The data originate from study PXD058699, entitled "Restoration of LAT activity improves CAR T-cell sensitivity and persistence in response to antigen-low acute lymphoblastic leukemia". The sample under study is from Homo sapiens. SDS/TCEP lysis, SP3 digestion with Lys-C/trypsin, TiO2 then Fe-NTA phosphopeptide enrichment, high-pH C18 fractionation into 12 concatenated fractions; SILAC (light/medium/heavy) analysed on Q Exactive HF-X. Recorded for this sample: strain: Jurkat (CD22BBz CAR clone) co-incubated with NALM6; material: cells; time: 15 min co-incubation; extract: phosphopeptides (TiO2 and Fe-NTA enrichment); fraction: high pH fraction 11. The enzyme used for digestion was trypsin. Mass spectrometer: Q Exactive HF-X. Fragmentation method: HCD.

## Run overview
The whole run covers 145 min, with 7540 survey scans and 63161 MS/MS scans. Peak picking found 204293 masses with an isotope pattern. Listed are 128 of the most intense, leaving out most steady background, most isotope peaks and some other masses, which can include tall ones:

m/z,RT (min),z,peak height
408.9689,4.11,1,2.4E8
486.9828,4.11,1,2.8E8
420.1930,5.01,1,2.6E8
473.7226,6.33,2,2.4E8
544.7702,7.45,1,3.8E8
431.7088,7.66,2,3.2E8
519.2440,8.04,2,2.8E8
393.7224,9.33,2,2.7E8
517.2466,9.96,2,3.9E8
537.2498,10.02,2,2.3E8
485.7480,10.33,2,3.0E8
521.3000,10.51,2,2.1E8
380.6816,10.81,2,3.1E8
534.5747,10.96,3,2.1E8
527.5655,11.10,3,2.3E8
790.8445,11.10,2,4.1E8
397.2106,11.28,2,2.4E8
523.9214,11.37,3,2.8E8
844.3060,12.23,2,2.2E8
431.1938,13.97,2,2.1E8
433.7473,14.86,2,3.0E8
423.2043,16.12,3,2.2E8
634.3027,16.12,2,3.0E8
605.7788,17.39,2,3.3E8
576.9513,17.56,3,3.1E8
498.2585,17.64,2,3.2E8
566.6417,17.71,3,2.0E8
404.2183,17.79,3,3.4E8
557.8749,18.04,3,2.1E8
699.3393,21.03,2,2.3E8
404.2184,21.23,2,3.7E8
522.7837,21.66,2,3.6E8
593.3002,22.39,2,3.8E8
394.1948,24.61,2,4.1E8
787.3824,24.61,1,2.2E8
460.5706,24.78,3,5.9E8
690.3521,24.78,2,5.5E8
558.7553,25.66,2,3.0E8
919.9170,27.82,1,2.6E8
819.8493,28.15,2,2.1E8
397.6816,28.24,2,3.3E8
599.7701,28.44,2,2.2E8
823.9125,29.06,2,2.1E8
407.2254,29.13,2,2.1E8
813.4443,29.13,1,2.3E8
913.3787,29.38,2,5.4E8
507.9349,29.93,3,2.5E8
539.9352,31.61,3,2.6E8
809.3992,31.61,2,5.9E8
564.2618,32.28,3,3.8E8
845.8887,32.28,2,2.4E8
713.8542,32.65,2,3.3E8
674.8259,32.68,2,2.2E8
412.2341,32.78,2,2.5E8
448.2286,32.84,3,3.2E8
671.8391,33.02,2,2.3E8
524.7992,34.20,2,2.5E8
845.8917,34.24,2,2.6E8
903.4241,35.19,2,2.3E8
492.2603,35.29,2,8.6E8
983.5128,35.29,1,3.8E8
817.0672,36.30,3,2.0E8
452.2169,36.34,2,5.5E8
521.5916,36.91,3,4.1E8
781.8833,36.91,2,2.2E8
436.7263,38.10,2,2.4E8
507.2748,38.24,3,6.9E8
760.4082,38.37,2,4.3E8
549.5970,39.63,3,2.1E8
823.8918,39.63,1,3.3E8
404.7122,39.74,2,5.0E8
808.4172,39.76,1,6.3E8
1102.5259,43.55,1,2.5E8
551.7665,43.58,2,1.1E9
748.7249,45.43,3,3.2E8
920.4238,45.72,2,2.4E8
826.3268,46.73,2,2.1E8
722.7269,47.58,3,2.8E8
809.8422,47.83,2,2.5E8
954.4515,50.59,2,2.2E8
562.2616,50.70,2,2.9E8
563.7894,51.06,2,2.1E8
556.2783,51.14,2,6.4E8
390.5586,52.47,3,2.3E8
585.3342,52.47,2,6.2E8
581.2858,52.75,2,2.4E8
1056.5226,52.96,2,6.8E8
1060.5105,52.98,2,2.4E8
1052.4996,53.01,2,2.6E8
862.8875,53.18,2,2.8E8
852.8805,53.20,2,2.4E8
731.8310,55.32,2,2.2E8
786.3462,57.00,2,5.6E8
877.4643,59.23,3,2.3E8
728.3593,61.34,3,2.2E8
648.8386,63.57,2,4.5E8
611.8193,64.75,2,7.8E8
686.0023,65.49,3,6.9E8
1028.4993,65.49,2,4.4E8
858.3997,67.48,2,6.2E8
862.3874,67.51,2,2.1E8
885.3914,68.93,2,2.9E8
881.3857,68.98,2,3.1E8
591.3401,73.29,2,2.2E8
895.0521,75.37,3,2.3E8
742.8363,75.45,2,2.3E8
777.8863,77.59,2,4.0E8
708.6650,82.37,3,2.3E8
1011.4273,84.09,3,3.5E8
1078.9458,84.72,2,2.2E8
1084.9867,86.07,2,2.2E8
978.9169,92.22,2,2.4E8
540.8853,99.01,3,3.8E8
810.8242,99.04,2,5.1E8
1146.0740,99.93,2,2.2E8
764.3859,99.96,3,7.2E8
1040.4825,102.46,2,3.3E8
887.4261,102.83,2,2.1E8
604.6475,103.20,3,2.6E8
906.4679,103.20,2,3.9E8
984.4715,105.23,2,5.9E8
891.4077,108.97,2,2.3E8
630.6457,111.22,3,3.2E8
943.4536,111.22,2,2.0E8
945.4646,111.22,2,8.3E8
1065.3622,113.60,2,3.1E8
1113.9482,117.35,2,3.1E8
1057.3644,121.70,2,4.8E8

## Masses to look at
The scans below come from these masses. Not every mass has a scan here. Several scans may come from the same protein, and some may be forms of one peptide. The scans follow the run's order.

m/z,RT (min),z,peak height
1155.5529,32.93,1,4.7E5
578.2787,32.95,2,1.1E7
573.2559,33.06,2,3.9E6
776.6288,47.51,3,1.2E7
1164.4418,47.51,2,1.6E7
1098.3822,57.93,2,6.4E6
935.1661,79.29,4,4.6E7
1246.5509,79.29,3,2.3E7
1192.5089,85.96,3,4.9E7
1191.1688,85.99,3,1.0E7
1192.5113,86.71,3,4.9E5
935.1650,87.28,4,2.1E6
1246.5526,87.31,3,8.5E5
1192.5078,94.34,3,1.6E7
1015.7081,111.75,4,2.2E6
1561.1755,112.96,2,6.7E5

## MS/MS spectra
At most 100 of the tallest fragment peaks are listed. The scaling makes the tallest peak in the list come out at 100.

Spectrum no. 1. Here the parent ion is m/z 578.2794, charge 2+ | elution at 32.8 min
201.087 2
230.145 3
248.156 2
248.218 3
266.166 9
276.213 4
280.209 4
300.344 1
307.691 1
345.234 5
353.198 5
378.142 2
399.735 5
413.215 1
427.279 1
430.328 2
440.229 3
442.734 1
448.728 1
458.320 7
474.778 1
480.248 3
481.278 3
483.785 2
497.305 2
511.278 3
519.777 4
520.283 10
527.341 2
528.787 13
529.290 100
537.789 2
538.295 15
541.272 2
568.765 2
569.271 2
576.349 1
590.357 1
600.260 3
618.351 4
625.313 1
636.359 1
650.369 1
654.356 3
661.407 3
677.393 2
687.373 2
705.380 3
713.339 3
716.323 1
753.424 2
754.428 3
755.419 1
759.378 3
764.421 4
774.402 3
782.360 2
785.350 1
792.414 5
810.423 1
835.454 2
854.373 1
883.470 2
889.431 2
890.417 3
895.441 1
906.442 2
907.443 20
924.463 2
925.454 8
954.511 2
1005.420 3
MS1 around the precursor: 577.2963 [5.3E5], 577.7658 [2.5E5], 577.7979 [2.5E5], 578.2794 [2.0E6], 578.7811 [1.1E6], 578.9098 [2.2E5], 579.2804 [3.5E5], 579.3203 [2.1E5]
Putative IDs:
  R[Label:13C(6)]IS[Phospho]IC[Carbamidomethyl]SSDK[Label:2H(4)], 0.99
From: Histone deacetylase 1 (HDAC1, Q13547)
Fragment ions: parent-H3PO4 2+ 529.290 | b8-H3PO4 907.443 | y2 266.166 | b4-H3PO4 458.320 | b3-H3PO4 345.234 | b7-H3PO4 792.414 | y3 353.198 | b5-H3PO4 618.351 | b2 276.213 | y4 440.229 | b6-H3PO4 705.380 | y6 713.339 | b8 1005.420 | y5 600.260 | a2 248.218 | y7-H3PO4 782.360 | parent-H2O 2+ 569.271 | y2-H2O 248.156 | y8-H3PO4 895.441 | b6-H2O 785.350 | b5 716.323

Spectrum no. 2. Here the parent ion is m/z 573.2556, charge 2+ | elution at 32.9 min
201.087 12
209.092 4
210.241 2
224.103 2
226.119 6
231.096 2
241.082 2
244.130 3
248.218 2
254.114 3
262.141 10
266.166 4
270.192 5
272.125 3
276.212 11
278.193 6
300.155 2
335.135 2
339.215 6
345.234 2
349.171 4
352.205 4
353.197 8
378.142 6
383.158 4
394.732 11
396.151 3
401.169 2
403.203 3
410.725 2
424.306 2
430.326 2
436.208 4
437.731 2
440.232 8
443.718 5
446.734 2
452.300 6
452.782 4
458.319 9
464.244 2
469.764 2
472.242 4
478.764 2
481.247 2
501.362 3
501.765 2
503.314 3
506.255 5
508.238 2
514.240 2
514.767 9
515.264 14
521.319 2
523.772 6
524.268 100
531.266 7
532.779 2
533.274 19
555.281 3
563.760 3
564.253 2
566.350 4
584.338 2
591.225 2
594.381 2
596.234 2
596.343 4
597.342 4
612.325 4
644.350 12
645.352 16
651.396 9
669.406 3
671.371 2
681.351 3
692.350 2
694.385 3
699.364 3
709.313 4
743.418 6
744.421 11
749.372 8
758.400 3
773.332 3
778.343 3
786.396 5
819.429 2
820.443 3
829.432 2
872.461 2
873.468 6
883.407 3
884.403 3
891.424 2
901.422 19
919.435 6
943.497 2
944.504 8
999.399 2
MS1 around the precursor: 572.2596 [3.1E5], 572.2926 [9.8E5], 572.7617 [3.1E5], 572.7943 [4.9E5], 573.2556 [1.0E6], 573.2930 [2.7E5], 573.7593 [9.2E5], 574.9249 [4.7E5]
Putative IDs:
  RIS[Phospho]IC[Carbamidomethyl]SSDK, 0.99
From: Histone deacetylase 1 (HDAC1, Q13547)
Fragment ions: parent-H3PO4 2+ 524.268 | b8-H3PO4 901.422 | y2 262.141 | b4-H3PO4 452.300 | b3-H3PO4 339.215 | b7-H3PO4 786.396 | b2 270.192 | b5-H3PO4 612.325 | y3 349.171 | y4 436.208 | y6 709.313 | y7-H3PO4 778.343 | b6-H3PO4 699.364 | y2-H2O 244.130 | b8 999.399 | parent-H2O 2+ 564.253 | y5 596.234 | y8-H3PO4 891.424
Likely also present: EAAEVLQNNR/2 at m/z 572.29, with b2 201.087 | b3 272.125 | b4 401.169 | y3 403.203 | y4 531.266 | y5 644.350 | y6 743.418 | y7 872.461 | y8 943.497

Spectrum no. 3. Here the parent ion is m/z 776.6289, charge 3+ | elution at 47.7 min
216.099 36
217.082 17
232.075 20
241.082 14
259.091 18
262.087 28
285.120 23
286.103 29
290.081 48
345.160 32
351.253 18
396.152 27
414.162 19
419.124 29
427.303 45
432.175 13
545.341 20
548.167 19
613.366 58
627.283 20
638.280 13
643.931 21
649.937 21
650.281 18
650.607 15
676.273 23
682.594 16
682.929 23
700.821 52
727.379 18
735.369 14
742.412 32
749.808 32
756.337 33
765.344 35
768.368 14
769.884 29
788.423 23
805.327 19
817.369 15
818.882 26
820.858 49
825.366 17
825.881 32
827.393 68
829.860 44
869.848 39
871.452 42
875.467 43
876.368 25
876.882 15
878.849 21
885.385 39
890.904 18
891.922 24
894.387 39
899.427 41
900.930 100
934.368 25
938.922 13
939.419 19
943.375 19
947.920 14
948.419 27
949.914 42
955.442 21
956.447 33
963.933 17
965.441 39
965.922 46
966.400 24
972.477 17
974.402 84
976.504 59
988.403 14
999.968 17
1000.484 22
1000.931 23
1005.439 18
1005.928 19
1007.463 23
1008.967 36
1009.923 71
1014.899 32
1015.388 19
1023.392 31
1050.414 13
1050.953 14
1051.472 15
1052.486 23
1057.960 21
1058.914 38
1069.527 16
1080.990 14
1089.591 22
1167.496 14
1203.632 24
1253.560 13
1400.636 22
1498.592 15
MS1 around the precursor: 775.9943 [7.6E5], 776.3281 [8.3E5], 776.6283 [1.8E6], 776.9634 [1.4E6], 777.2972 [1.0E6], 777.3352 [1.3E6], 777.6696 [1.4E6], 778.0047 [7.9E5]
Putative IDs:
  IAC[Carbamidomethyl]EEEFS[Phospho]DS[Phospho]EEEGEGGR[Label:13C(6)]K[Label:2H(4)], 0.99
From: Histone deacetylase 1 (HDAC1, Q13547)
Fragment ions: y6 613.366 | y4 427.303 | y8 871.452 | y18-H3PO4 2+ 1058.914 | y7 742.412 | b3 345.160 | y13-H3PO4 2+ 749.808 | y17-H3PO4 2+ 1023.392 | y12-H3PO4 2+ 676.273 | y15-H3PO4 2+ 878.849 | y16-H3PO4 2+ 943.375 | y10 1167.496

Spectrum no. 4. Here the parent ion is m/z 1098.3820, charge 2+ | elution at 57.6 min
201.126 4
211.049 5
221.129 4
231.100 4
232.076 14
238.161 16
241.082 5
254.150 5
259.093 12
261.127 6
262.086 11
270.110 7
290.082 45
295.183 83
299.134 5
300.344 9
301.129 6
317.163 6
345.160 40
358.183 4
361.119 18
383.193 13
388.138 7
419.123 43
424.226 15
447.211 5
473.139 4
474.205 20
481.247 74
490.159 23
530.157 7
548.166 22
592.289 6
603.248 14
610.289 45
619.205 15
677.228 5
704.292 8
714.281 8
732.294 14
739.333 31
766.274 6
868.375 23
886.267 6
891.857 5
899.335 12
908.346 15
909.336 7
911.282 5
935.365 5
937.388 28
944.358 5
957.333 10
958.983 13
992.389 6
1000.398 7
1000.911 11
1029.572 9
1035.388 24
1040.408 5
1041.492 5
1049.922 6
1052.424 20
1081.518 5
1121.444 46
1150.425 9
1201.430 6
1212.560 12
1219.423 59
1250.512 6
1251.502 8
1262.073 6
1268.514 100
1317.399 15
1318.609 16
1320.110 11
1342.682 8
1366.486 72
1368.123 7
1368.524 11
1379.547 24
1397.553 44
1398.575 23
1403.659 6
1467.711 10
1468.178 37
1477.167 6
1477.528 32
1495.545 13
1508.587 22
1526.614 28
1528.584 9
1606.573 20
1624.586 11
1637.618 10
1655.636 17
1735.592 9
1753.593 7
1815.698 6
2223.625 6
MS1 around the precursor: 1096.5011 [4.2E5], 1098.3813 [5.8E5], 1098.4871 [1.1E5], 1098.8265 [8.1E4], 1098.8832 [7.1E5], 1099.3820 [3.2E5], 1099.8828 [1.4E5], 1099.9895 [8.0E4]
Against scan 3, the neutral mass is about 132.12 Da lighter. Shared peaks include that scan's b3. Shifted by that mass: that scan's y4 to 295.183 (y3 here), y6 to 481.247 (y5 here), y7 to 610.289 (y6 here), y8 to 739.333 (y7 here).
Putative IDs:
  IAC[Carbamidomethyl]EEEFS[Phospho]DS[Phospho]EEEGEGGR[Label:13C(6)], 0.99
From: Histone deacetylase 1 (HDAC1, Q13547)
Fragment ions: y3 295.183 | y5 481.247 | y12-H3PO4 1366.486 | y11-H3PO4 1219.423 | y6 610.289 | internal-C[Carbamidomethyl]EE 419.123 | b3 345.160 | y7 739.333 | y9-H3PO4 937.388 | internal-AC[Carbamidomethyl]EE 490.159 | y8 868.375 | internal-C[Carbamidomethyl]EEE 548.166 | b4 474.205 | y10-H3PO4 1052.424 | internal-AC[Carbamidomethyl]E 361.119 | y2 238.161 | y11 1317.399 | y4 424.226 | b5 603.248 | b6 732.294 | y13-H3PO4 1495.545 | y14-H3PO4 1624.586 | y16-H3PO4 2+ 957.333 | a6 704.292 | b6-H2O 714.281 | internal-EEE 388.138 | a3 317.163

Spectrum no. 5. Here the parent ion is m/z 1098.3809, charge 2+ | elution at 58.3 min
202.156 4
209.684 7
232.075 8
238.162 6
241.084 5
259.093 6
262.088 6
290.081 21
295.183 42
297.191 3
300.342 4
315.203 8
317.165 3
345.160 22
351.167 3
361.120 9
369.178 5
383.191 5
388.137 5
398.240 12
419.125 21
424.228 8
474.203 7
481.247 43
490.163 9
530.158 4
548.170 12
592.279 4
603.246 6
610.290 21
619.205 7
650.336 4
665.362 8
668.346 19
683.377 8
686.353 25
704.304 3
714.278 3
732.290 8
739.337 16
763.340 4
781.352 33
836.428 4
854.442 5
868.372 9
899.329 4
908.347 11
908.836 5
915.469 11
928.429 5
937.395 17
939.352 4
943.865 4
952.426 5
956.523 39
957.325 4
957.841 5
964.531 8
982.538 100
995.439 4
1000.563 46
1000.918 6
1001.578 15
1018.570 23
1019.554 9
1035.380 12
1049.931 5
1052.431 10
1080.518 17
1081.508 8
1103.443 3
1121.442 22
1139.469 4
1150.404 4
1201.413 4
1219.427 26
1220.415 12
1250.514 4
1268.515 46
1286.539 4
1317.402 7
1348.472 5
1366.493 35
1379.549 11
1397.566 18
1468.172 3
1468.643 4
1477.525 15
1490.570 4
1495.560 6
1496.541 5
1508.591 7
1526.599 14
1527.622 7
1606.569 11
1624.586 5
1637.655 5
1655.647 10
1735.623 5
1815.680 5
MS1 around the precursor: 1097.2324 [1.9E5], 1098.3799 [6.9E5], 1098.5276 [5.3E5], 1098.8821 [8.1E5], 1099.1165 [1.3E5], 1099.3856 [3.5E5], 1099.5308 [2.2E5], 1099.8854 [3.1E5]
The same precursor as scan 4. The peaks in common include that scan's y2, y3, y4, y5, y6, y7, y8 and y11.
Putative IDs:
  IAC[Carbamidomethyl]EEEFS[Phospho]DS[Phospho]EEEGEGGR[Label:13C(6)], 0.99
From: Histone deacetylase 1 (HDAC1, Q13547)
Fragment ions: y5 481.247 | y3 295.183 | y12-H3PO4 1366.493 | y11-H3PO4 1219.427 | b3 345.160 | internal-C[Carbamidomethyl]EE 419.125 | y6 610.290 | y9-H3PO4 937.395 | y7 739.337 | y9 1035.380 | internal-C[Carbamidomethyl]EEE 548.170 | y10-H3PO4 1052.431 | internal-AC[Carbamidomethyl]EE 490.163 | y8 868.372 | internal-AC[Carbamidomethyl]E 361.120 | y4 424.228 | b6 732.290 | b4 474.203 | y11 1317.402 | y2 238.162 | b5 603.246 | y14-H3PO4 1624.586 | internal-EEE 388.137 | y10 1150.404 | y16-H3PO4 2+ 957.325 | y6-H2O 592.279 | a3 317.165 | b6-H2O 714.278

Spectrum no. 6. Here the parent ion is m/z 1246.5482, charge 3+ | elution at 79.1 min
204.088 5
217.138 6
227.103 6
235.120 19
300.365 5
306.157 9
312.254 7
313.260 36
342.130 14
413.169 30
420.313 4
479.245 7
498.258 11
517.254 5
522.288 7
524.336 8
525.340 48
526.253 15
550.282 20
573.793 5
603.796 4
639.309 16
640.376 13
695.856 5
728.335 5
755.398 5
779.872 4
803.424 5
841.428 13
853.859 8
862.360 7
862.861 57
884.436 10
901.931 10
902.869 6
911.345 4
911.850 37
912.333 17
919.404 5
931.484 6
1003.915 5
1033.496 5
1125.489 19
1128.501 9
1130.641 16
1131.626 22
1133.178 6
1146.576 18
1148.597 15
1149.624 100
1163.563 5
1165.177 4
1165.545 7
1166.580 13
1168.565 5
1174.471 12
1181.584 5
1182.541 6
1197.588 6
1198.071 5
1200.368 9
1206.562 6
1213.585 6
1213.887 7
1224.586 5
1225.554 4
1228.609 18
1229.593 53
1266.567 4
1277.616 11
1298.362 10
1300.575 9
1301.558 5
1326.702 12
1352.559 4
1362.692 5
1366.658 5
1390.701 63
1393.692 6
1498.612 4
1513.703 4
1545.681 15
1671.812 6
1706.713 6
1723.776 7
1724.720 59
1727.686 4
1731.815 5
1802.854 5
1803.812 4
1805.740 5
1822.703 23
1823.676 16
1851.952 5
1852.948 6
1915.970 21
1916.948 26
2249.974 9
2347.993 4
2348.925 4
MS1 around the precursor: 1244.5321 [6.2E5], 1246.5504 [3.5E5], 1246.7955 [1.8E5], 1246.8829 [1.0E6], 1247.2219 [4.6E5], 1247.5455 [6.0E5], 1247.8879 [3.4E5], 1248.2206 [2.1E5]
Putative IDs:
  MLPHAPGVQM[Oxidation]QAIPEDAIPEES[Phospho]GDEDEDDPDK[Label:2H(4)]R[Label:13C(6)], 0.99
From: Histone deacetylase 1 (HDAC1, Q13547)
Fragment ions: b13 1390.701 | y15-H3PO4 1724.720 | y15-H3PO4 2+ 862.861 | y4 525.340 | y15 2+ 911.850 | y2 313.260 | internal-PEDA 413.169 | y15 1822.703 | b18 1915.970 | b5 550.282 | y20-H3PO4 2+ 1125.489 | internal-PH 235.120 | b12 2+ 639.309 | y28-H3PO4 2+ 1545.681 | internal-PEDAI 526.253 | internal-PED 342.130 | y5 640.376 | b13-CH4SO 1326.702 | y20 2+ 1174.471 | b12 1277.616 | y7 884.436 | b17 2+ 901.931 | y20-H3PO4 2249.974 | y9 1128.501 | y11 1300.575 | internal-PHA 306.157 | b4 479.245 | a5 522.288 | parent-H3PO4 3+ 1213.887 | internal-PE 227.103 | b9 931.484 | a2 217.138 | b18-CH4SO isotope 1852.948 | b11 1206.562 | y6 755.398 | b13 2+ 695.856 | b17 1802.854 | b8 803.424 | b16 1731.815 | b18-CH4SO 1851.952 | y17 2+ 1003.915 | y16-H3PO4 2+ 919.404 | b11 2+ 603.796 | y31 3+ 1165.177 | y32 2+ 1803.812 | y13-H3PO4 1498.612

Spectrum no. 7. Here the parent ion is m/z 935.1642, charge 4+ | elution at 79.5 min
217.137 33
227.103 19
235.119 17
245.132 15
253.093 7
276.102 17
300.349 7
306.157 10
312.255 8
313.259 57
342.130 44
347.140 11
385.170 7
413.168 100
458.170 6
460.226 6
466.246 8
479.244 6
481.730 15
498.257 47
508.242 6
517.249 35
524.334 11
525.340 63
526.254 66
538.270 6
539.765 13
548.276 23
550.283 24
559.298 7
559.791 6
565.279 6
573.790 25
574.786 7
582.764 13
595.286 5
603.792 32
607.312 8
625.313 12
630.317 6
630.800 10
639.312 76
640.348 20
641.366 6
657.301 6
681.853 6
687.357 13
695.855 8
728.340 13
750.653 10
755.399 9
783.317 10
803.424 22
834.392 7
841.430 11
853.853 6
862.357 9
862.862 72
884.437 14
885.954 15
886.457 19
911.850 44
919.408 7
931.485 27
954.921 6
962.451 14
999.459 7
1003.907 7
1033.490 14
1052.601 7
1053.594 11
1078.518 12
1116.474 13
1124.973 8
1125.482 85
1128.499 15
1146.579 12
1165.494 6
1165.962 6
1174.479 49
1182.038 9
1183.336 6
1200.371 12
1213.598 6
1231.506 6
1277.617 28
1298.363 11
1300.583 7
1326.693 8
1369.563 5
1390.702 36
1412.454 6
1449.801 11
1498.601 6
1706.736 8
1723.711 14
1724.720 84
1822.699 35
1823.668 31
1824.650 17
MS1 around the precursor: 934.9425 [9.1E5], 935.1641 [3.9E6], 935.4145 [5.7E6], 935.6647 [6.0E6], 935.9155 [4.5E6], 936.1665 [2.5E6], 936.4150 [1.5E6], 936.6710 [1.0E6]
The same neutral mass as scan 6, in a different charge state and at about the same time. Recurring here: that scan's y4, y6, y7, y9, y15, y15 2+, y17 2+ and y20 2+.
Putative IDs:
  MLPHAPGVQM[Oxidation]QAIPEDAIPEES[Phospho]GDEDEDDPDK[Label:2H(4)]R[Label:13C(6)], 0.99
From: Histone deacetylase 1 (HDAC1, Q13547)
Fragment ions: internal-PEDA 413.168 | y20-H3PO4 2+ 1125.482 | y15-H3PO4 1724.720 | b12 2+ 639.312 | y15-H3PO4 2+ 862.862 | internal-PEDAI 526.254 | y4 525.340 | y2 313.259 | y20 2+ 1174.479 | y15 2+ 911.850 | internal-PED 342.130 | b13 1390.702 | y15 1822.699 | a2 217.137 | b11 2+ 603.792 | b12 1277.617 | b9 931.485 | b5 550.283 | b8 803.424 | internal-PE 227.103 | internal-QM[Oxidation] 276.102 | internal-PH 235.119 | y9 1128.499 | b2 245.132 | y7 884.437 | b10 2+ 539.765 | b10 1078.518 | internal-M[Oxidation]QA 347.140 | b12-NH3 2+ 630.800 | internal-PHA 306.157 | y20 3+ 783.317 | y6 755.399 | b9 2+ 466.246 | b13-CH4SO 1326.693 | b13 2+ 695.855 | internal-PHAPGV 559.298 | y8 999.459 | y16-H3PO4 2+ 919.408 | y17 2+ 1003.907 | b4 479.244 | internal-PGVQM[Oxidation]Q 657.301 | internal-M[Oxidation]QAI 460.226 | y17-H3PO4 2+ 954.921 | y20-NH3 2+ 1165.962 | b11-NH3 2+ 595.286

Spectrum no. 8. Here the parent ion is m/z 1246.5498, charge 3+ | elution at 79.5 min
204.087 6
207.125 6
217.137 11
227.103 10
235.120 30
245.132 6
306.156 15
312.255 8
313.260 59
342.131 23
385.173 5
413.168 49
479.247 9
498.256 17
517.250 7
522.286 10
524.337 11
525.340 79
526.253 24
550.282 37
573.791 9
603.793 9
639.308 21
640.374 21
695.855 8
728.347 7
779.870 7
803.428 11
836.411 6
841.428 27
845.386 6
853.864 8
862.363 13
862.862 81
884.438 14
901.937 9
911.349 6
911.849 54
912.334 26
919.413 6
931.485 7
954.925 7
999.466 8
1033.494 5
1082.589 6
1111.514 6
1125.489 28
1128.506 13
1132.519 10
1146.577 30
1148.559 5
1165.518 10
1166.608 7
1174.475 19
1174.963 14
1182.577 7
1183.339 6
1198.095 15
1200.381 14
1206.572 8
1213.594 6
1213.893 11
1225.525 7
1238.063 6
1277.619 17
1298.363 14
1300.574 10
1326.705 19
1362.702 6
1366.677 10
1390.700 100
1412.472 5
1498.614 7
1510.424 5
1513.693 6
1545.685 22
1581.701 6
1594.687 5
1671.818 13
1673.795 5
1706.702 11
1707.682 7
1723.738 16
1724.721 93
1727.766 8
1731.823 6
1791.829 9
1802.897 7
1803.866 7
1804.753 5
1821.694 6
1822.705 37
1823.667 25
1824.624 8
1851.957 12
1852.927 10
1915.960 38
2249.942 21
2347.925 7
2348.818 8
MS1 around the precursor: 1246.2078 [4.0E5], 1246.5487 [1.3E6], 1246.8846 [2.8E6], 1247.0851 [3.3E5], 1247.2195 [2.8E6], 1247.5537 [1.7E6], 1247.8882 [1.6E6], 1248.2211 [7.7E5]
The same neutral mass as scan 7, at another charge and at about the same time. The peaks in common include that scan's y2, y4, y7, y8, y9, y15, y15 2+ and y20 2+.
Putative IDs:
  MLPHAPGVQM[Oxidation]QAIPEDAIPEES[Phospho]GDEDEDDPDK[Label:2H(4)]R[Label:13C(6)], 0.99
From: Histone deacetylase 1 (HDAC1, Q13547)
Fragment ions: b13 1390.700 | y15-H3PO4 1724.721 | y15-H3PO4 2+ 862.862 | y4 525.340 | y2 313.260 | y15 2+ 911.849 | internal-PEDA 413.168 | b18 1915.960 | b5 550.282 | y15 1822.705 | internal-PH 235.120 | y20-H3PO4 2+ 1125.489 | internal-PEDAI 526.253 | internal-PED 342.131 | y28-H3PO4 2+ 1545.685 | y5 640.374 | y20-H3PO4 2249.942 | b12 2+ 639.308 | b13-CH4SO 1326.705 | y20 2+ 1174.475 | b12 1277.619 | internal-PHA 306.156 | y7 884.438 | y9 1128.506 | b18-CH4SO 1851.957 | parent-H3PO4 3+ 1213.893 | a2 217.137 | b8 803.428 | a5 522.286 | internal-PE 227.103 | b17 2+ 901.937 | b4 479.247 | b11 2+ 603.793 | b13 2+ 695.855 | b11 1206.572 | y8 999.466 | y20 2347.925 | b9 931.485 | y10-H2O 1225.525 | y17-H3PO4 2+ 954.925 | y13-H3PO4 1498.614 | b16 1731.823 | y16-H3PO4 2+ 919.413 | internal-PH-CO 207.125 | a13 1362.702 | b2 245.132 | y28 2+ 1594.687

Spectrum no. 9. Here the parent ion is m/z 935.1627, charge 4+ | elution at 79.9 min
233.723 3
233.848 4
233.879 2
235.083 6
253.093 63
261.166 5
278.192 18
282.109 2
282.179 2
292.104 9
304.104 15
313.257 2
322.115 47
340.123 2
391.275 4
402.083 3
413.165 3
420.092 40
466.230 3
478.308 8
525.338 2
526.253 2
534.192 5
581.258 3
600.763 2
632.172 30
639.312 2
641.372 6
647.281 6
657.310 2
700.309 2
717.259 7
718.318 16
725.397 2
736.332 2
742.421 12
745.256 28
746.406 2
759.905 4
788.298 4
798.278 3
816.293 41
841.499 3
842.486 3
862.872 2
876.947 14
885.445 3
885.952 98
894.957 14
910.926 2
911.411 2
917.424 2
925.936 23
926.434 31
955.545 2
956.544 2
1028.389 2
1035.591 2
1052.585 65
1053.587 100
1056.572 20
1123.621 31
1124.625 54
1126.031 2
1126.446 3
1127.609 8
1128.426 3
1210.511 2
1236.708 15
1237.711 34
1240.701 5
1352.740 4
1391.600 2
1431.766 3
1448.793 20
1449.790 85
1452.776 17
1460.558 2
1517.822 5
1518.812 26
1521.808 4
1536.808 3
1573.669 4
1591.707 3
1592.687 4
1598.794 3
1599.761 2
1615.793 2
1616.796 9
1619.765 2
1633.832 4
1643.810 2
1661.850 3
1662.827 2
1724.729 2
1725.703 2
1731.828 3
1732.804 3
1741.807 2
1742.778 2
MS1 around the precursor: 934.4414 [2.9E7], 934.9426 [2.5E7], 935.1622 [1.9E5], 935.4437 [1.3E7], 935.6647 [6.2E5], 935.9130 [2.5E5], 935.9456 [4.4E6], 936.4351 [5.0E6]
Putative IDs: not identified

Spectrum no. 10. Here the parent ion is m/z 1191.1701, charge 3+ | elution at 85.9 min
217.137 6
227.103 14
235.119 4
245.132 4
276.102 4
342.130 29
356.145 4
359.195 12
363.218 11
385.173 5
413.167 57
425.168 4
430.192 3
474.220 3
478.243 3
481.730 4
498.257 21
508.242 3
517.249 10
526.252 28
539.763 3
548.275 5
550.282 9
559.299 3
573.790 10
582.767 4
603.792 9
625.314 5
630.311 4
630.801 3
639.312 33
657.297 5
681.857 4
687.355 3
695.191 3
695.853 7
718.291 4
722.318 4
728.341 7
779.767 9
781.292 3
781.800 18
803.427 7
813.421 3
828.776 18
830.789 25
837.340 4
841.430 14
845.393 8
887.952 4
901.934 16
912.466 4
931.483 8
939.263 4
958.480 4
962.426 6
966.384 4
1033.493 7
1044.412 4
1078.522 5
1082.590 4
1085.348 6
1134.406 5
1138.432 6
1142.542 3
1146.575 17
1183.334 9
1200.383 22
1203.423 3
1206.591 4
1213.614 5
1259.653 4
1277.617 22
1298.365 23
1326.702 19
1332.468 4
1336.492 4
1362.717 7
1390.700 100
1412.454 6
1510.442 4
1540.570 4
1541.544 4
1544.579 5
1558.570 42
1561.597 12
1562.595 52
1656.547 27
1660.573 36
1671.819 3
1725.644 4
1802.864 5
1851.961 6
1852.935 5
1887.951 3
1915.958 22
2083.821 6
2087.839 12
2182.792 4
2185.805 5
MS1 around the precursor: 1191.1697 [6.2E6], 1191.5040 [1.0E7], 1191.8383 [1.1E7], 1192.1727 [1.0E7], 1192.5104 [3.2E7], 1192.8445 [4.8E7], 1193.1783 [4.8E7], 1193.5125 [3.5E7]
Compared with scan 6, the neutral mass is about 166.13 Da lighter. The peaks in common include that scan's b11 2+, b12, b12 2+, b13, b13 2+, b17, b17 2+ and b18. Moved by the same mass, divided by the ion's charge: scan 6's y7 to 718.291 (y6 here), y15 to 1656.547 (y14 here), y15 2+ to 828.776 (y14 2+ here).
Putative IDs:
  MLPHAPGVQM[Oxidation]QAIPEDAIPEES[Phospho]GDEDEDDPDK, 0.99
From: Histone deacetylase 1 (HDAC1, Q13547)
Fragment ions: b13 1390.700 | internal-PEDA 413.167 | y14-H3PO4 1558.570 | b12 2+ 639.312 | internal-PED 342.130 | internal-PEDAI 526.252 | y14 1656.547 | b12 1277.617 | b18 1915.958 | b13-CH4SO 1326.702 | y14 2+ 828.776 | b17 2+ 901.934 | y3 359.195 | b11 2+ 603.792 | b5 550.282 | b9 931.483 | b8 803.427 | b13 2+ 695.853 | y19-H3PO4 2083.821 | a2 217.137 | y12-H2O 1412.454 | b12-CH4SO 1213.614 | b17 1802.864 | b10 1078.522 | y10 1134.406 | b2 245.132 | y12-H3PO4 1332.468 | b12-H2O 2+ 630.311 | y6 718.291 | b18 2+ 958.480 | internal-PEE 356.145 | b11 1206.591 | b10 2+ 539.763 | y11-H3PO4 1203.423 | y4 474.220 | internal-PHAPGV 559.299 | internal-PEES[Phospho]GD 695.191 | a18 1887.951 | b12-NH3 2+ 630.801

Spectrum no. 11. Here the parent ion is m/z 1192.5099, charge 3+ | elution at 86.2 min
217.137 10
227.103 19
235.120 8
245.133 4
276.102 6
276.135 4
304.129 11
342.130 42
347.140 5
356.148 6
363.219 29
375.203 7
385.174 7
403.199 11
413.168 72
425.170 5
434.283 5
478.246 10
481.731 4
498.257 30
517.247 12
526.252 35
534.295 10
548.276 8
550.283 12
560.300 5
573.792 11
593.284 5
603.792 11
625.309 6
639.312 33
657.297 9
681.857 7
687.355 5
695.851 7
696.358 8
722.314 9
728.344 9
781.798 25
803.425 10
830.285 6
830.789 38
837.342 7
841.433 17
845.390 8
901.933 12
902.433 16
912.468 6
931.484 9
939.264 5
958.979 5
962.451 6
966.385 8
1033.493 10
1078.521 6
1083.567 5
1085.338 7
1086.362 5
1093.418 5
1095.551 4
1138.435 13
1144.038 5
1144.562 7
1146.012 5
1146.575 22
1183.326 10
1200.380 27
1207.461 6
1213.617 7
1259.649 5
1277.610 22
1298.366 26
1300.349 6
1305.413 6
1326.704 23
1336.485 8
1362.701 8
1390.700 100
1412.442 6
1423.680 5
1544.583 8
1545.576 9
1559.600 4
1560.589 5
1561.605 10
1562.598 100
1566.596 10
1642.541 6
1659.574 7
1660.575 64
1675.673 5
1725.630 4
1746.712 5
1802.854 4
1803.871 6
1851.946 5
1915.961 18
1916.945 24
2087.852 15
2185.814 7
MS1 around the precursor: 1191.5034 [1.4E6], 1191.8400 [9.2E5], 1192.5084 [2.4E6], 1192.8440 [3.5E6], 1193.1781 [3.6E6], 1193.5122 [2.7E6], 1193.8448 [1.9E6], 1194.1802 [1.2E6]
Compared with scan 10, the neutral mass is about 4.02 Da heavier. The peaks in common include that scan's b10, b11 2+, b12, b12 2+, b13, b13 2+, b17 and b17 2+. Moved by the same mass: that scan's y3 to 363.219, y4 to 478.246, y6 to 722.314, y10 to 1138.435, y14 to 1660.575.
Putative IDs:
  MLPHAPGVQM[Oxidation]QAIPEDAIPEES[Phospho]GDEDEDDPDK[Label:2H(4)], 0.99
From: Histone deacetylase 1 (HDAC1, Q13547)
Fragment ions: y14-H3PO4 1562.598 | b13 1390.700 | internal-PEDA 413.168 | y14 1660.575 | internal-PED 342.130 | y14 2+ 830.789 | internal-PEDAI 526.252 | b12 2+ 639.312 | y3 363.219 | y14-H3PO4 2+ 781.798 | b13-CH4SO 1326.704 | b12 1277.610 | internal-PE 227.103 | b17 2+ isotope 902.433 | y19-H3PO4 2087.852 | y10 1138.435 | b17 2+ 901.933 | b5 550.283 | b11 2+ 603.792 | b8 803.425 | y4 478.246 | a2 217.137 | y6 722.314 | b9 931.484 | a13 1362.701 | y8 966.385 | b13 2+ isotope 696.358 | internal-PH 235.120 | y19 2185.814 | y7 837.342 | b13 2+ 695.851 | b12-CH4SO 1213.617 | b17 isotope 1803.871 | y11-H3PO4 1207.461 | internal-PEE 356.148 | b10 1078.521 | internal-QM[Oxidation] 276.102 | y15-H3PO4 1675.673 | b18-CH4SO 1851.946 | y16-H3PO4 1746.712 | internal-M[Oxidation]QA 347.140 | y19 2+ 1093.418 | b17 1802.854 | b2 245.133

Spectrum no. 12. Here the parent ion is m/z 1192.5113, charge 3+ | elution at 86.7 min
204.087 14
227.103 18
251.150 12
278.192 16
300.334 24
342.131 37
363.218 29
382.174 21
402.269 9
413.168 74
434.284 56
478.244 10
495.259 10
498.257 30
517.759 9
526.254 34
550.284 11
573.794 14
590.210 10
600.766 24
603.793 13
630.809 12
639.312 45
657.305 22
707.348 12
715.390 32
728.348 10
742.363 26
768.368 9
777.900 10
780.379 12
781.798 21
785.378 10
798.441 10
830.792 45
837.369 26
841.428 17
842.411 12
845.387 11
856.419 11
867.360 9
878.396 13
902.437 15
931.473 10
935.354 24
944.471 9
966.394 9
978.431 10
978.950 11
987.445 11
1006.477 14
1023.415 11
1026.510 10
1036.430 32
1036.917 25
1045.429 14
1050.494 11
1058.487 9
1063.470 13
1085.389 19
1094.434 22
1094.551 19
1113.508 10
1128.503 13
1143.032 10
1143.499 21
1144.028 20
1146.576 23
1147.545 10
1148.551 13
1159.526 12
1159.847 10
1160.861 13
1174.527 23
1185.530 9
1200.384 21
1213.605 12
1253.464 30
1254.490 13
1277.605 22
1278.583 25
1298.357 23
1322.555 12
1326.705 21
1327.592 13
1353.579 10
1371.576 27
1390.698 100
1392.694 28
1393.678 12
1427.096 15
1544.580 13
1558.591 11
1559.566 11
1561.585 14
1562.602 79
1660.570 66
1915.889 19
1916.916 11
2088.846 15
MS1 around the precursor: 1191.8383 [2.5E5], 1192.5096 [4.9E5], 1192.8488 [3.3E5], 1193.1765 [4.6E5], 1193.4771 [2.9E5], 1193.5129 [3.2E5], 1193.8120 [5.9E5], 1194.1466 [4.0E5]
Same precursor as scan 11. Recurring here: that scan's b12, b12 2+, b13, y3, y4, y8, y14 and y14 2+.
Putative IDs:
  MLPHAPGVQM[Oxidation]QAIPEDAIPEES[Phospho]GDEDEDDPDK[Label:2H(4)], 0.90
From: Histone deacetylase 1 (HDAC1, Q13547)
Fragment ions: b13 1390.698 | y14-H3PO4 1562.602 | internal-PEDA 413.168 | y14 1660.570 | y14 2+ 830.792 | b12 2+ 639.312 | internal-PED 342.131 | internal-PEDAI 526.254 | y3 363.218 | b12 1277.605 | internal-PGVQM[Oxidation]Q 657.305 | b13-CH4SO 1326.705 | y14-H3PO4 2+ 781.798 | b11 2+ 603.793 | b12-NH3 2+ 630.809 | b5 550.284 | parent-H3PO4 3+ 1159.847 | b9 931.473 | y4 478.244 | y8 966.394

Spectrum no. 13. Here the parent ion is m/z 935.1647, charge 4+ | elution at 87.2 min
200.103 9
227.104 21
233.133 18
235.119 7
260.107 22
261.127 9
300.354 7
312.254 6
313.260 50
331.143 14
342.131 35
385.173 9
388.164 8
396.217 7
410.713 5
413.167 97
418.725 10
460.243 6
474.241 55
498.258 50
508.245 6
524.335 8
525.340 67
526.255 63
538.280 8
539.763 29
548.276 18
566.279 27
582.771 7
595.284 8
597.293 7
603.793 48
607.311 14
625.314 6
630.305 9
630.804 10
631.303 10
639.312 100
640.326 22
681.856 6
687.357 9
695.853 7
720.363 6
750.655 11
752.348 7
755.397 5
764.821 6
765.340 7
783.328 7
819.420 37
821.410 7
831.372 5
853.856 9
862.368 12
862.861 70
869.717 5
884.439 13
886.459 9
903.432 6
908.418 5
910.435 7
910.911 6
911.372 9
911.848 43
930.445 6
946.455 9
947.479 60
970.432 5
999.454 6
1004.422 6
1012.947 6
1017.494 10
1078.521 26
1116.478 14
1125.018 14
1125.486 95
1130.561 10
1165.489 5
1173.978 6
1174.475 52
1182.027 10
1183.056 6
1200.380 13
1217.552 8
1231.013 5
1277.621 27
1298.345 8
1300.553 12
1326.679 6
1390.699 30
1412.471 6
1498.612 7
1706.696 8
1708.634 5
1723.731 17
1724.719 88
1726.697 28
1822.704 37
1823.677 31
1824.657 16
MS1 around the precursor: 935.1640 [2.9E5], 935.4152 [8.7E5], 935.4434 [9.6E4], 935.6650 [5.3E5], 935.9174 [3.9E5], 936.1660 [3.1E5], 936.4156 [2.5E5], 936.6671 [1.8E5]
Same precursor as scan 7, but 8 min later. A modification may sit on another residue here, which would move the fragments between the two sites. Recurring here: scan 7's y4, y6, y7, y8, y15, y15 2+, y20 2+ and y20 3+.
Putative IDs:
  M[Oxidation]LPHAPGVQMQAIPEDAIPEES[Phospho]GDEDEDDPDK[Label:2H(4)]R[Label:13C(6)], 0.99
From: Histone deacetylase 1 (HDAC1, Q13547)
Fragment ions: b12 2+ 639.312 | internal-PEDA 413.167 | y20-H3PO4 2+ 1125.486 | y15-H3PO4 1724.719 | y15-H3PO4 2+ 862.861 | y4 525.340 | internal-PEDAI 526.255 | b9 947.479 | b9 2+ 474.241 | y20 2+ 1174.475 | y2 313.260 | b11 2+ 603.793 | y15 2+ 911.848 | y15 1822.704 | b8 819.420 | internal-PED 342.131 | b13 1390.699 | b10 2+ 539.763 | b5 566.279 | b12 1277.621 | b10 1078.521 | internal-QM 260.107 | internal-PE 227.104 | a2 233.133 | internal-MQA 331.143 | y7 884.439 | y11 1300.553 | y21-H3PO4 2+ 1182.027 | b12-NH3 2+ isotope 631.303 | b12-NH3 2+ 630.804 | b12-H2O 2+ 630.305 | b2 261.127 | internal-QA 200.103 | internal-QMQ 388.164 | b11-NH3 2+ 595.284 | a5 538.280 | y22-H3PO4 2+ 1217.552 | y20 3+ 783.328 | b13 2+ 695.853 | y13-H3PO4 1498.612 | internal-PH 235.119 | y8 999.454 | b9-NH3 930.445 | y21 2+ 1231.013 | y14-NH3 1708.634 | y6 755.397

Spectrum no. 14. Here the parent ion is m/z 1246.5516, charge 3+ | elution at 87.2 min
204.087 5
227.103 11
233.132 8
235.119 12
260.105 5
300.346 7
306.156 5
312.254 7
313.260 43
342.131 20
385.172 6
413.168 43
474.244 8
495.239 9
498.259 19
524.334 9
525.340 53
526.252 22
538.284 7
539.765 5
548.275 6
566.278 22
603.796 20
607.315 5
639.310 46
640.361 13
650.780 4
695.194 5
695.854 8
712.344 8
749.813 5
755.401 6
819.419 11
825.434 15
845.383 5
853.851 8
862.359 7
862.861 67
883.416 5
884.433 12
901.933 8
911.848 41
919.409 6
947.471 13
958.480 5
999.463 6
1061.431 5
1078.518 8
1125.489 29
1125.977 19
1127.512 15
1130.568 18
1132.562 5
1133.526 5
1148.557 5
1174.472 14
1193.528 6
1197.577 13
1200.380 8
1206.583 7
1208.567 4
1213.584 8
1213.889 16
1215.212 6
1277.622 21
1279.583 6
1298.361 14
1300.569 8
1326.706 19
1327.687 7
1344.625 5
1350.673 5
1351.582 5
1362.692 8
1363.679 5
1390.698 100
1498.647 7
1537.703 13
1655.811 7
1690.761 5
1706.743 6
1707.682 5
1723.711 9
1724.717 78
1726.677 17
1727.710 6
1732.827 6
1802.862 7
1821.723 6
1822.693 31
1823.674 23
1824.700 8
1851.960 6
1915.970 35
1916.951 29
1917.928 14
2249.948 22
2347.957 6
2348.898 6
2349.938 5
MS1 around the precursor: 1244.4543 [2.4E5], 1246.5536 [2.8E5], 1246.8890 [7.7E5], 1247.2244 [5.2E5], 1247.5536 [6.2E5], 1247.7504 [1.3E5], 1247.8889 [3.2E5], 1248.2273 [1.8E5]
The same neutral mass as scan 13, at another charge and at about the same time. Shared peaks include scan 13's y4, y6, y7, y8, y11, y15, y15 2+ and y20 2+.
Putative IDs:
  M[Oxidation]LPHAPGVQMQAIPEDAIPEES[Phospho]GDEDEDDPDK[Label:2H(4)]R[Label:13C(6)], 0.99
From: Histone deacetylase 1 (HDAC1, Q13547)
Fragment ions: b13 1390.698 | y15-H3PO4 1724.717 | y15-H3PO4 2+ 862.861 | y4 525.340 | b12 2+ 639.310 | y2 313.260 | internal-PEDA 413.168 | y15 2+ 911.848 | b18 1915.970 | y15 1822.693 | y20-H3PO4 2+ 1125.489 | y20-H3PO4 2249.948 | internal-PEDAI 526.252 | b5 566.278 | b12 1277.622 | internal-PED 342.131 | b11 2+ 603.796 | b13-CH4SO 1326.706 | parent-H3PO4 3+ 1213.889 | y20 2+ 1174.472 | b9 947.471 | y28-H3PO4 2+ 1537.703 | y5 640.361 | y7 884.433 | internal-PH 235.119 | b8 819.419 | internal-PE 227.103 | b4 495.239 | a2 233.132 | b9 2+ 474.244 | y11 1300.569 | b10 1078.518 | b13 2+ 695.854 | b17 2+ 901.933 | b11 1206.583 | b17 1802.862 | a5 538.284 | y8 999.463 | y20 2347.957 | y16-H3PO4 2+ 919.409 | y6 755.401 | b5-H2O 548.275 | internal-PEES[Phospho]GD 695.194 | internal-QM 260.105 | b18 2+ 958.480 | b10 2+ 539.765 | y13-H3PO4 2+ 749.813 | internal-PHA 306.156 | y18 2+ 1061.431 | y11 2+ 650.780

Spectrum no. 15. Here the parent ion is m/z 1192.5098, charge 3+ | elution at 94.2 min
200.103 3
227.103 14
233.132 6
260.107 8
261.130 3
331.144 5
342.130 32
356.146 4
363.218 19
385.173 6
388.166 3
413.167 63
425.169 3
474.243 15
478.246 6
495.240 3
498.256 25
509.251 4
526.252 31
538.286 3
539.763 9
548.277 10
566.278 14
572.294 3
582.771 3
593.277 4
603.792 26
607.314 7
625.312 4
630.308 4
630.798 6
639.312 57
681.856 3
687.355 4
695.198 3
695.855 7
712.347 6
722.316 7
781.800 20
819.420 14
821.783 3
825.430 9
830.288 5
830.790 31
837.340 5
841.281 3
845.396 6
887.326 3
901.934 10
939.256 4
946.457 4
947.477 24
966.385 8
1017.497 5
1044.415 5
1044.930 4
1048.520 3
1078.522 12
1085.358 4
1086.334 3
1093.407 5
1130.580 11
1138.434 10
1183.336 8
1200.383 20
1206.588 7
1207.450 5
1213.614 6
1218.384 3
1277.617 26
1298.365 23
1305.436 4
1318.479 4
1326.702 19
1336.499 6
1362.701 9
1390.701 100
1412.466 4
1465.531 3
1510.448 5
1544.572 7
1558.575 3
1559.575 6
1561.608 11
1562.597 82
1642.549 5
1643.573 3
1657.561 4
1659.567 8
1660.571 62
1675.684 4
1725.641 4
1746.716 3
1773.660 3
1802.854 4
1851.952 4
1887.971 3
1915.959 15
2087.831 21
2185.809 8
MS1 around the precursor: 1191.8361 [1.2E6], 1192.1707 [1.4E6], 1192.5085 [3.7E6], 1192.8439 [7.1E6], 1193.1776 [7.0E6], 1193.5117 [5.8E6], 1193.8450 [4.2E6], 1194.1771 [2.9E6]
Same precursor as scan 11, but 8 min later. A modification may sit on another residue here, which would move the fragments between the two sites. Recurring here: that scan's y6, y7, y8, y10, y14, y14 2+, y19 and y19 2+.
Putative IDs:
  M[Oxidation]LPHAPGVQMQAIPEDAIPEES[Phospho]GDEDEDDPDK[Label:2H(4)], 0.99
From: Histone deacetylase 1 (HDAC1, Q13547)
Fragment ions: b13 1390.701 | y14-H3PO4 1562.597 | internal-PEDA 413.167 | y14 1660.571 | b12 2+ 639.312 | internal-PED 342.130 | y14 2+ 830.790 | internal-PEDAI 526.252 | b12 1277.617 | b11 2+ 603.792 | b9 947.477 | y19-H3PO4 2087.831 | y14-H3PO4 2+ 781.800 | y3 363.218 | b13-CH4SO 1326.702 | b9 2+ 474.243 | b18 1915.959 | internal-PE 227.103 | b8 819.420 | b5 566.278 | b10 1078.522 | b17 2+ 901.934 | y10 1138.434 | a13 1362.701 | b10 2+ 539.763 | y8 966.385 | y19 2185.809 | internal-QM 260.107 | b11 1206.588 | b13 2+ 695.855 | y6 722.316 | y12-H3PO4 1336.499 | y4 478.246 | b12-NH3 2+ 630.798 | b12-CH4SO 1213.614 | a2 233.132 | internal-MQA 331.144 | y19 2+ 1093.407 | y7 837.340 | y11-H3PO4 1207.450 | y19-H3PO4 2+ 1044.415 | y14-H2O 1642.549 | b18-CH4SO 1851.952 | b17 1802.854 | internal-PEE 356.146 | y15-H3PO4 1675.684 | b12-H2O 2+ 630.308 | y5 593.277 | y11 1305.436 | b2 261.130 | internal-QMQ 388.166 | y16-H3PO4 1746.716 | internal-PEES[Phospho]GD 695.198 | a5 538.286 | y13-H3PO4 1465.531 | b4 495.240 | y14-H2O 2+ 821.783 | y15 1773.660 | y15 2+ 887.326 | internal-QA 200.103

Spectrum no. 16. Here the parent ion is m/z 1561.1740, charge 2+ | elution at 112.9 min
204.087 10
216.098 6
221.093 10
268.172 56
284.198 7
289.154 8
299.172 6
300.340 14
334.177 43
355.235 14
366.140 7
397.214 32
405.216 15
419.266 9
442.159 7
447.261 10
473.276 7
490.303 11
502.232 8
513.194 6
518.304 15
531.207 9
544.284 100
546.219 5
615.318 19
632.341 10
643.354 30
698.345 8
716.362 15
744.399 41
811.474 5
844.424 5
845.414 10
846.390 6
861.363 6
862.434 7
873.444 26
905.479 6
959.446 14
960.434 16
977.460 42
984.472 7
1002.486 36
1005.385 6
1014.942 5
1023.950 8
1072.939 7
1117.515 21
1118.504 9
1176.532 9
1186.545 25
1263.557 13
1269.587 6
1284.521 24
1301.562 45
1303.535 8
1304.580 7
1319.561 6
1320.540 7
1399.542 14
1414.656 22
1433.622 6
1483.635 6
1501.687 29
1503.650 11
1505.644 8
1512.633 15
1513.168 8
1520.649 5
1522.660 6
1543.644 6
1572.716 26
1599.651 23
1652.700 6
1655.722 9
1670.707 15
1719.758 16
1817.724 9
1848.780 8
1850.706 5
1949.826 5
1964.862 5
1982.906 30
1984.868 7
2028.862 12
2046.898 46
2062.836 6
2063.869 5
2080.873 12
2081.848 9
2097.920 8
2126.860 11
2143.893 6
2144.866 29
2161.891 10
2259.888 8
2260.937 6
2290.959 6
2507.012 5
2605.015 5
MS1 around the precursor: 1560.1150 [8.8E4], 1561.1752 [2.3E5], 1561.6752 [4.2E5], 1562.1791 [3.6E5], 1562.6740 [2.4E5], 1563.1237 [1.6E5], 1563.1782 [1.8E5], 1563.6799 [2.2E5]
Putative IDs:
  YGLLANTEDPTEM[Oxidation]ASLDS[Phospho]DEETVFESR[Label:13C(6)], 0.99
From: Protein FAM174C (FAM174C, Q9BVV8)
Fragment ions: y4 544.284 | y2 268.172 | y18-H3PO4 2046.898 | y11-H3PO4 1301.562 | b3 334.177 | b9 977.460 | y6 744.399 | y8 1002.486 | y3 397.214 | y5 643.354 | y18 2144.866 | y13-H3PO4 1501.687 | y14-H3PO4 1572.716 | y7 873.444 | y10-H3PO4 1186.545 | y10 1284.521 | y13 1599.651 | y12-H3PO4 1414.656 | y9 1117.515 | b6-NH3 615.318 | y15-H3PO4 1719.758 | b9-NH3 960.434 | y12 1512.633 | b5 518.304 | y14 1670.707 | b7-NH3 716.362 | internal-GLLA 355.235 | y11 1399.542 | b9-H2O 959.446 | y18-CH4SO 2080.873 | y18-H2O 2126.860 | a5 490.303 | b8-NH3 845.414 | b4 447.261 | b2 221.093 | b6 632.341 | a4 419.266 | y15 1817.724 | y19 2259.888 | y16-H3PO4 1848.780 | y18-H3PO4 2+ 1023.950 | b14-NH3 1505.644 | internal-GLL 284.198 | b8 862.434 | y18 2+ 1072.939 | y8-H2O 984.472 | b13-H2O 1433.622 | b14 1522.660 | y14-H2O 1652.700 | y20-H3PO4 2290.959 | internal-LAN 299.172 | internal-NT 216.098 | y17-H3PO4 1949.826 | b8-H2O 844.424

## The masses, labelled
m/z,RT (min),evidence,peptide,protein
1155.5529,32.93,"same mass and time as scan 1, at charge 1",R[Label:13C(6)]IS[Phospho]IC[Carbamidomethyl]SSDK[Label:2H(4)],HDAC1
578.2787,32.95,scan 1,R[Label:13C(6)]IS[Phospho]IC[Carbamidomethyl]SSDK[Label:2H(4)],HDAC1
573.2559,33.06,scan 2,RIS[Phospho]IC[Carbamidomethyl]SSDK,HDAC1
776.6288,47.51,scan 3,IAC[Carbamidomethyl]EEEFS[Phospho]DS[Phospho]EEEGEGGR[Label:13C(6)]K[Label:2H(4)],HDAC1
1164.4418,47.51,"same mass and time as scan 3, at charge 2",IAC[Carbamidomethyl]EEEFS[Phospho]DS[Phospho]EEEGEGGR[Label:13C(6)]K[Label:2H(4)],HDAC1
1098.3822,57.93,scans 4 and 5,IAC[Carbamidomethyl]EEEFS[Phospho]DS[Phospho]EEEGEGGR[Label:13C(6)],HDAC1
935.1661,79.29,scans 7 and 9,MLPHAPGVQM[Oxidation]QAIPEDAIPEES[Phospho]GDEDEDDPDK[Label:2H(4)]R[Label:13C(6)],HDAC1
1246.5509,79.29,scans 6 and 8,MLPHAPGVQM[Oxidation]QAIPEDAIPEES[Phospho]GDEDEDDPDK[Label:2H(4)]R[Label:13C(6)],HDAC1
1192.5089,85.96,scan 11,MLPHAPGVQM[Oxidation]QAIPEDAIPEES[Phospho]GDEDEDDPDK[Label:2H(4)],HDAC1
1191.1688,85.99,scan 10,MLPHAPGVQM[Oxidation]QAIPEDAIPEES[Phospho]GDEDEDDPDK,HDAC1
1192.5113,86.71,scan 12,MLPHAPGVQM[Oxidation]QAIPEDAIPEES[Phospho]GDEDEDDPDK[Label:2H(4)],HDAC1
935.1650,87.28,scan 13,M[Oxidation]LPHAPGVQMQAIPEDAIPEES[Phospho]GDEDEDDPDK[Label:2H(4)]R[Label:13C(6)],HDAC1
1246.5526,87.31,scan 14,M[Oxidation]LPHAPGVQMQAIPEDAIPEES[Phospho]GDEDEDDPDK[Label:2H(4)]R[Label:13C(6)],HDAC1
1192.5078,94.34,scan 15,M[Oxidation]LPHAPGVQMQAIPEDAIPEES[Phospho]GDEDEDDPDK[Label:2H(4)],HDAC1
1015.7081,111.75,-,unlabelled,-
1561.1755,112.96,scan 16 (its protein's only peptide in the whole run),YGLLANTEDPTEM[Oxidation]ASLDS[Phospho]DEETVFESR[Label:13C(6)],FAM174C (rests on one peptide)

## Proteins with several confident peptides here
- Scans 1, 2, 3, 4, 5, 6, 7, 8, 10, 11, 12, 13, 14 and 15: 5 peptides of Histone deacetylase 1 (HDAC1, Q13547). These scans cover residues 372-412 and 414-432 of its 482 residues.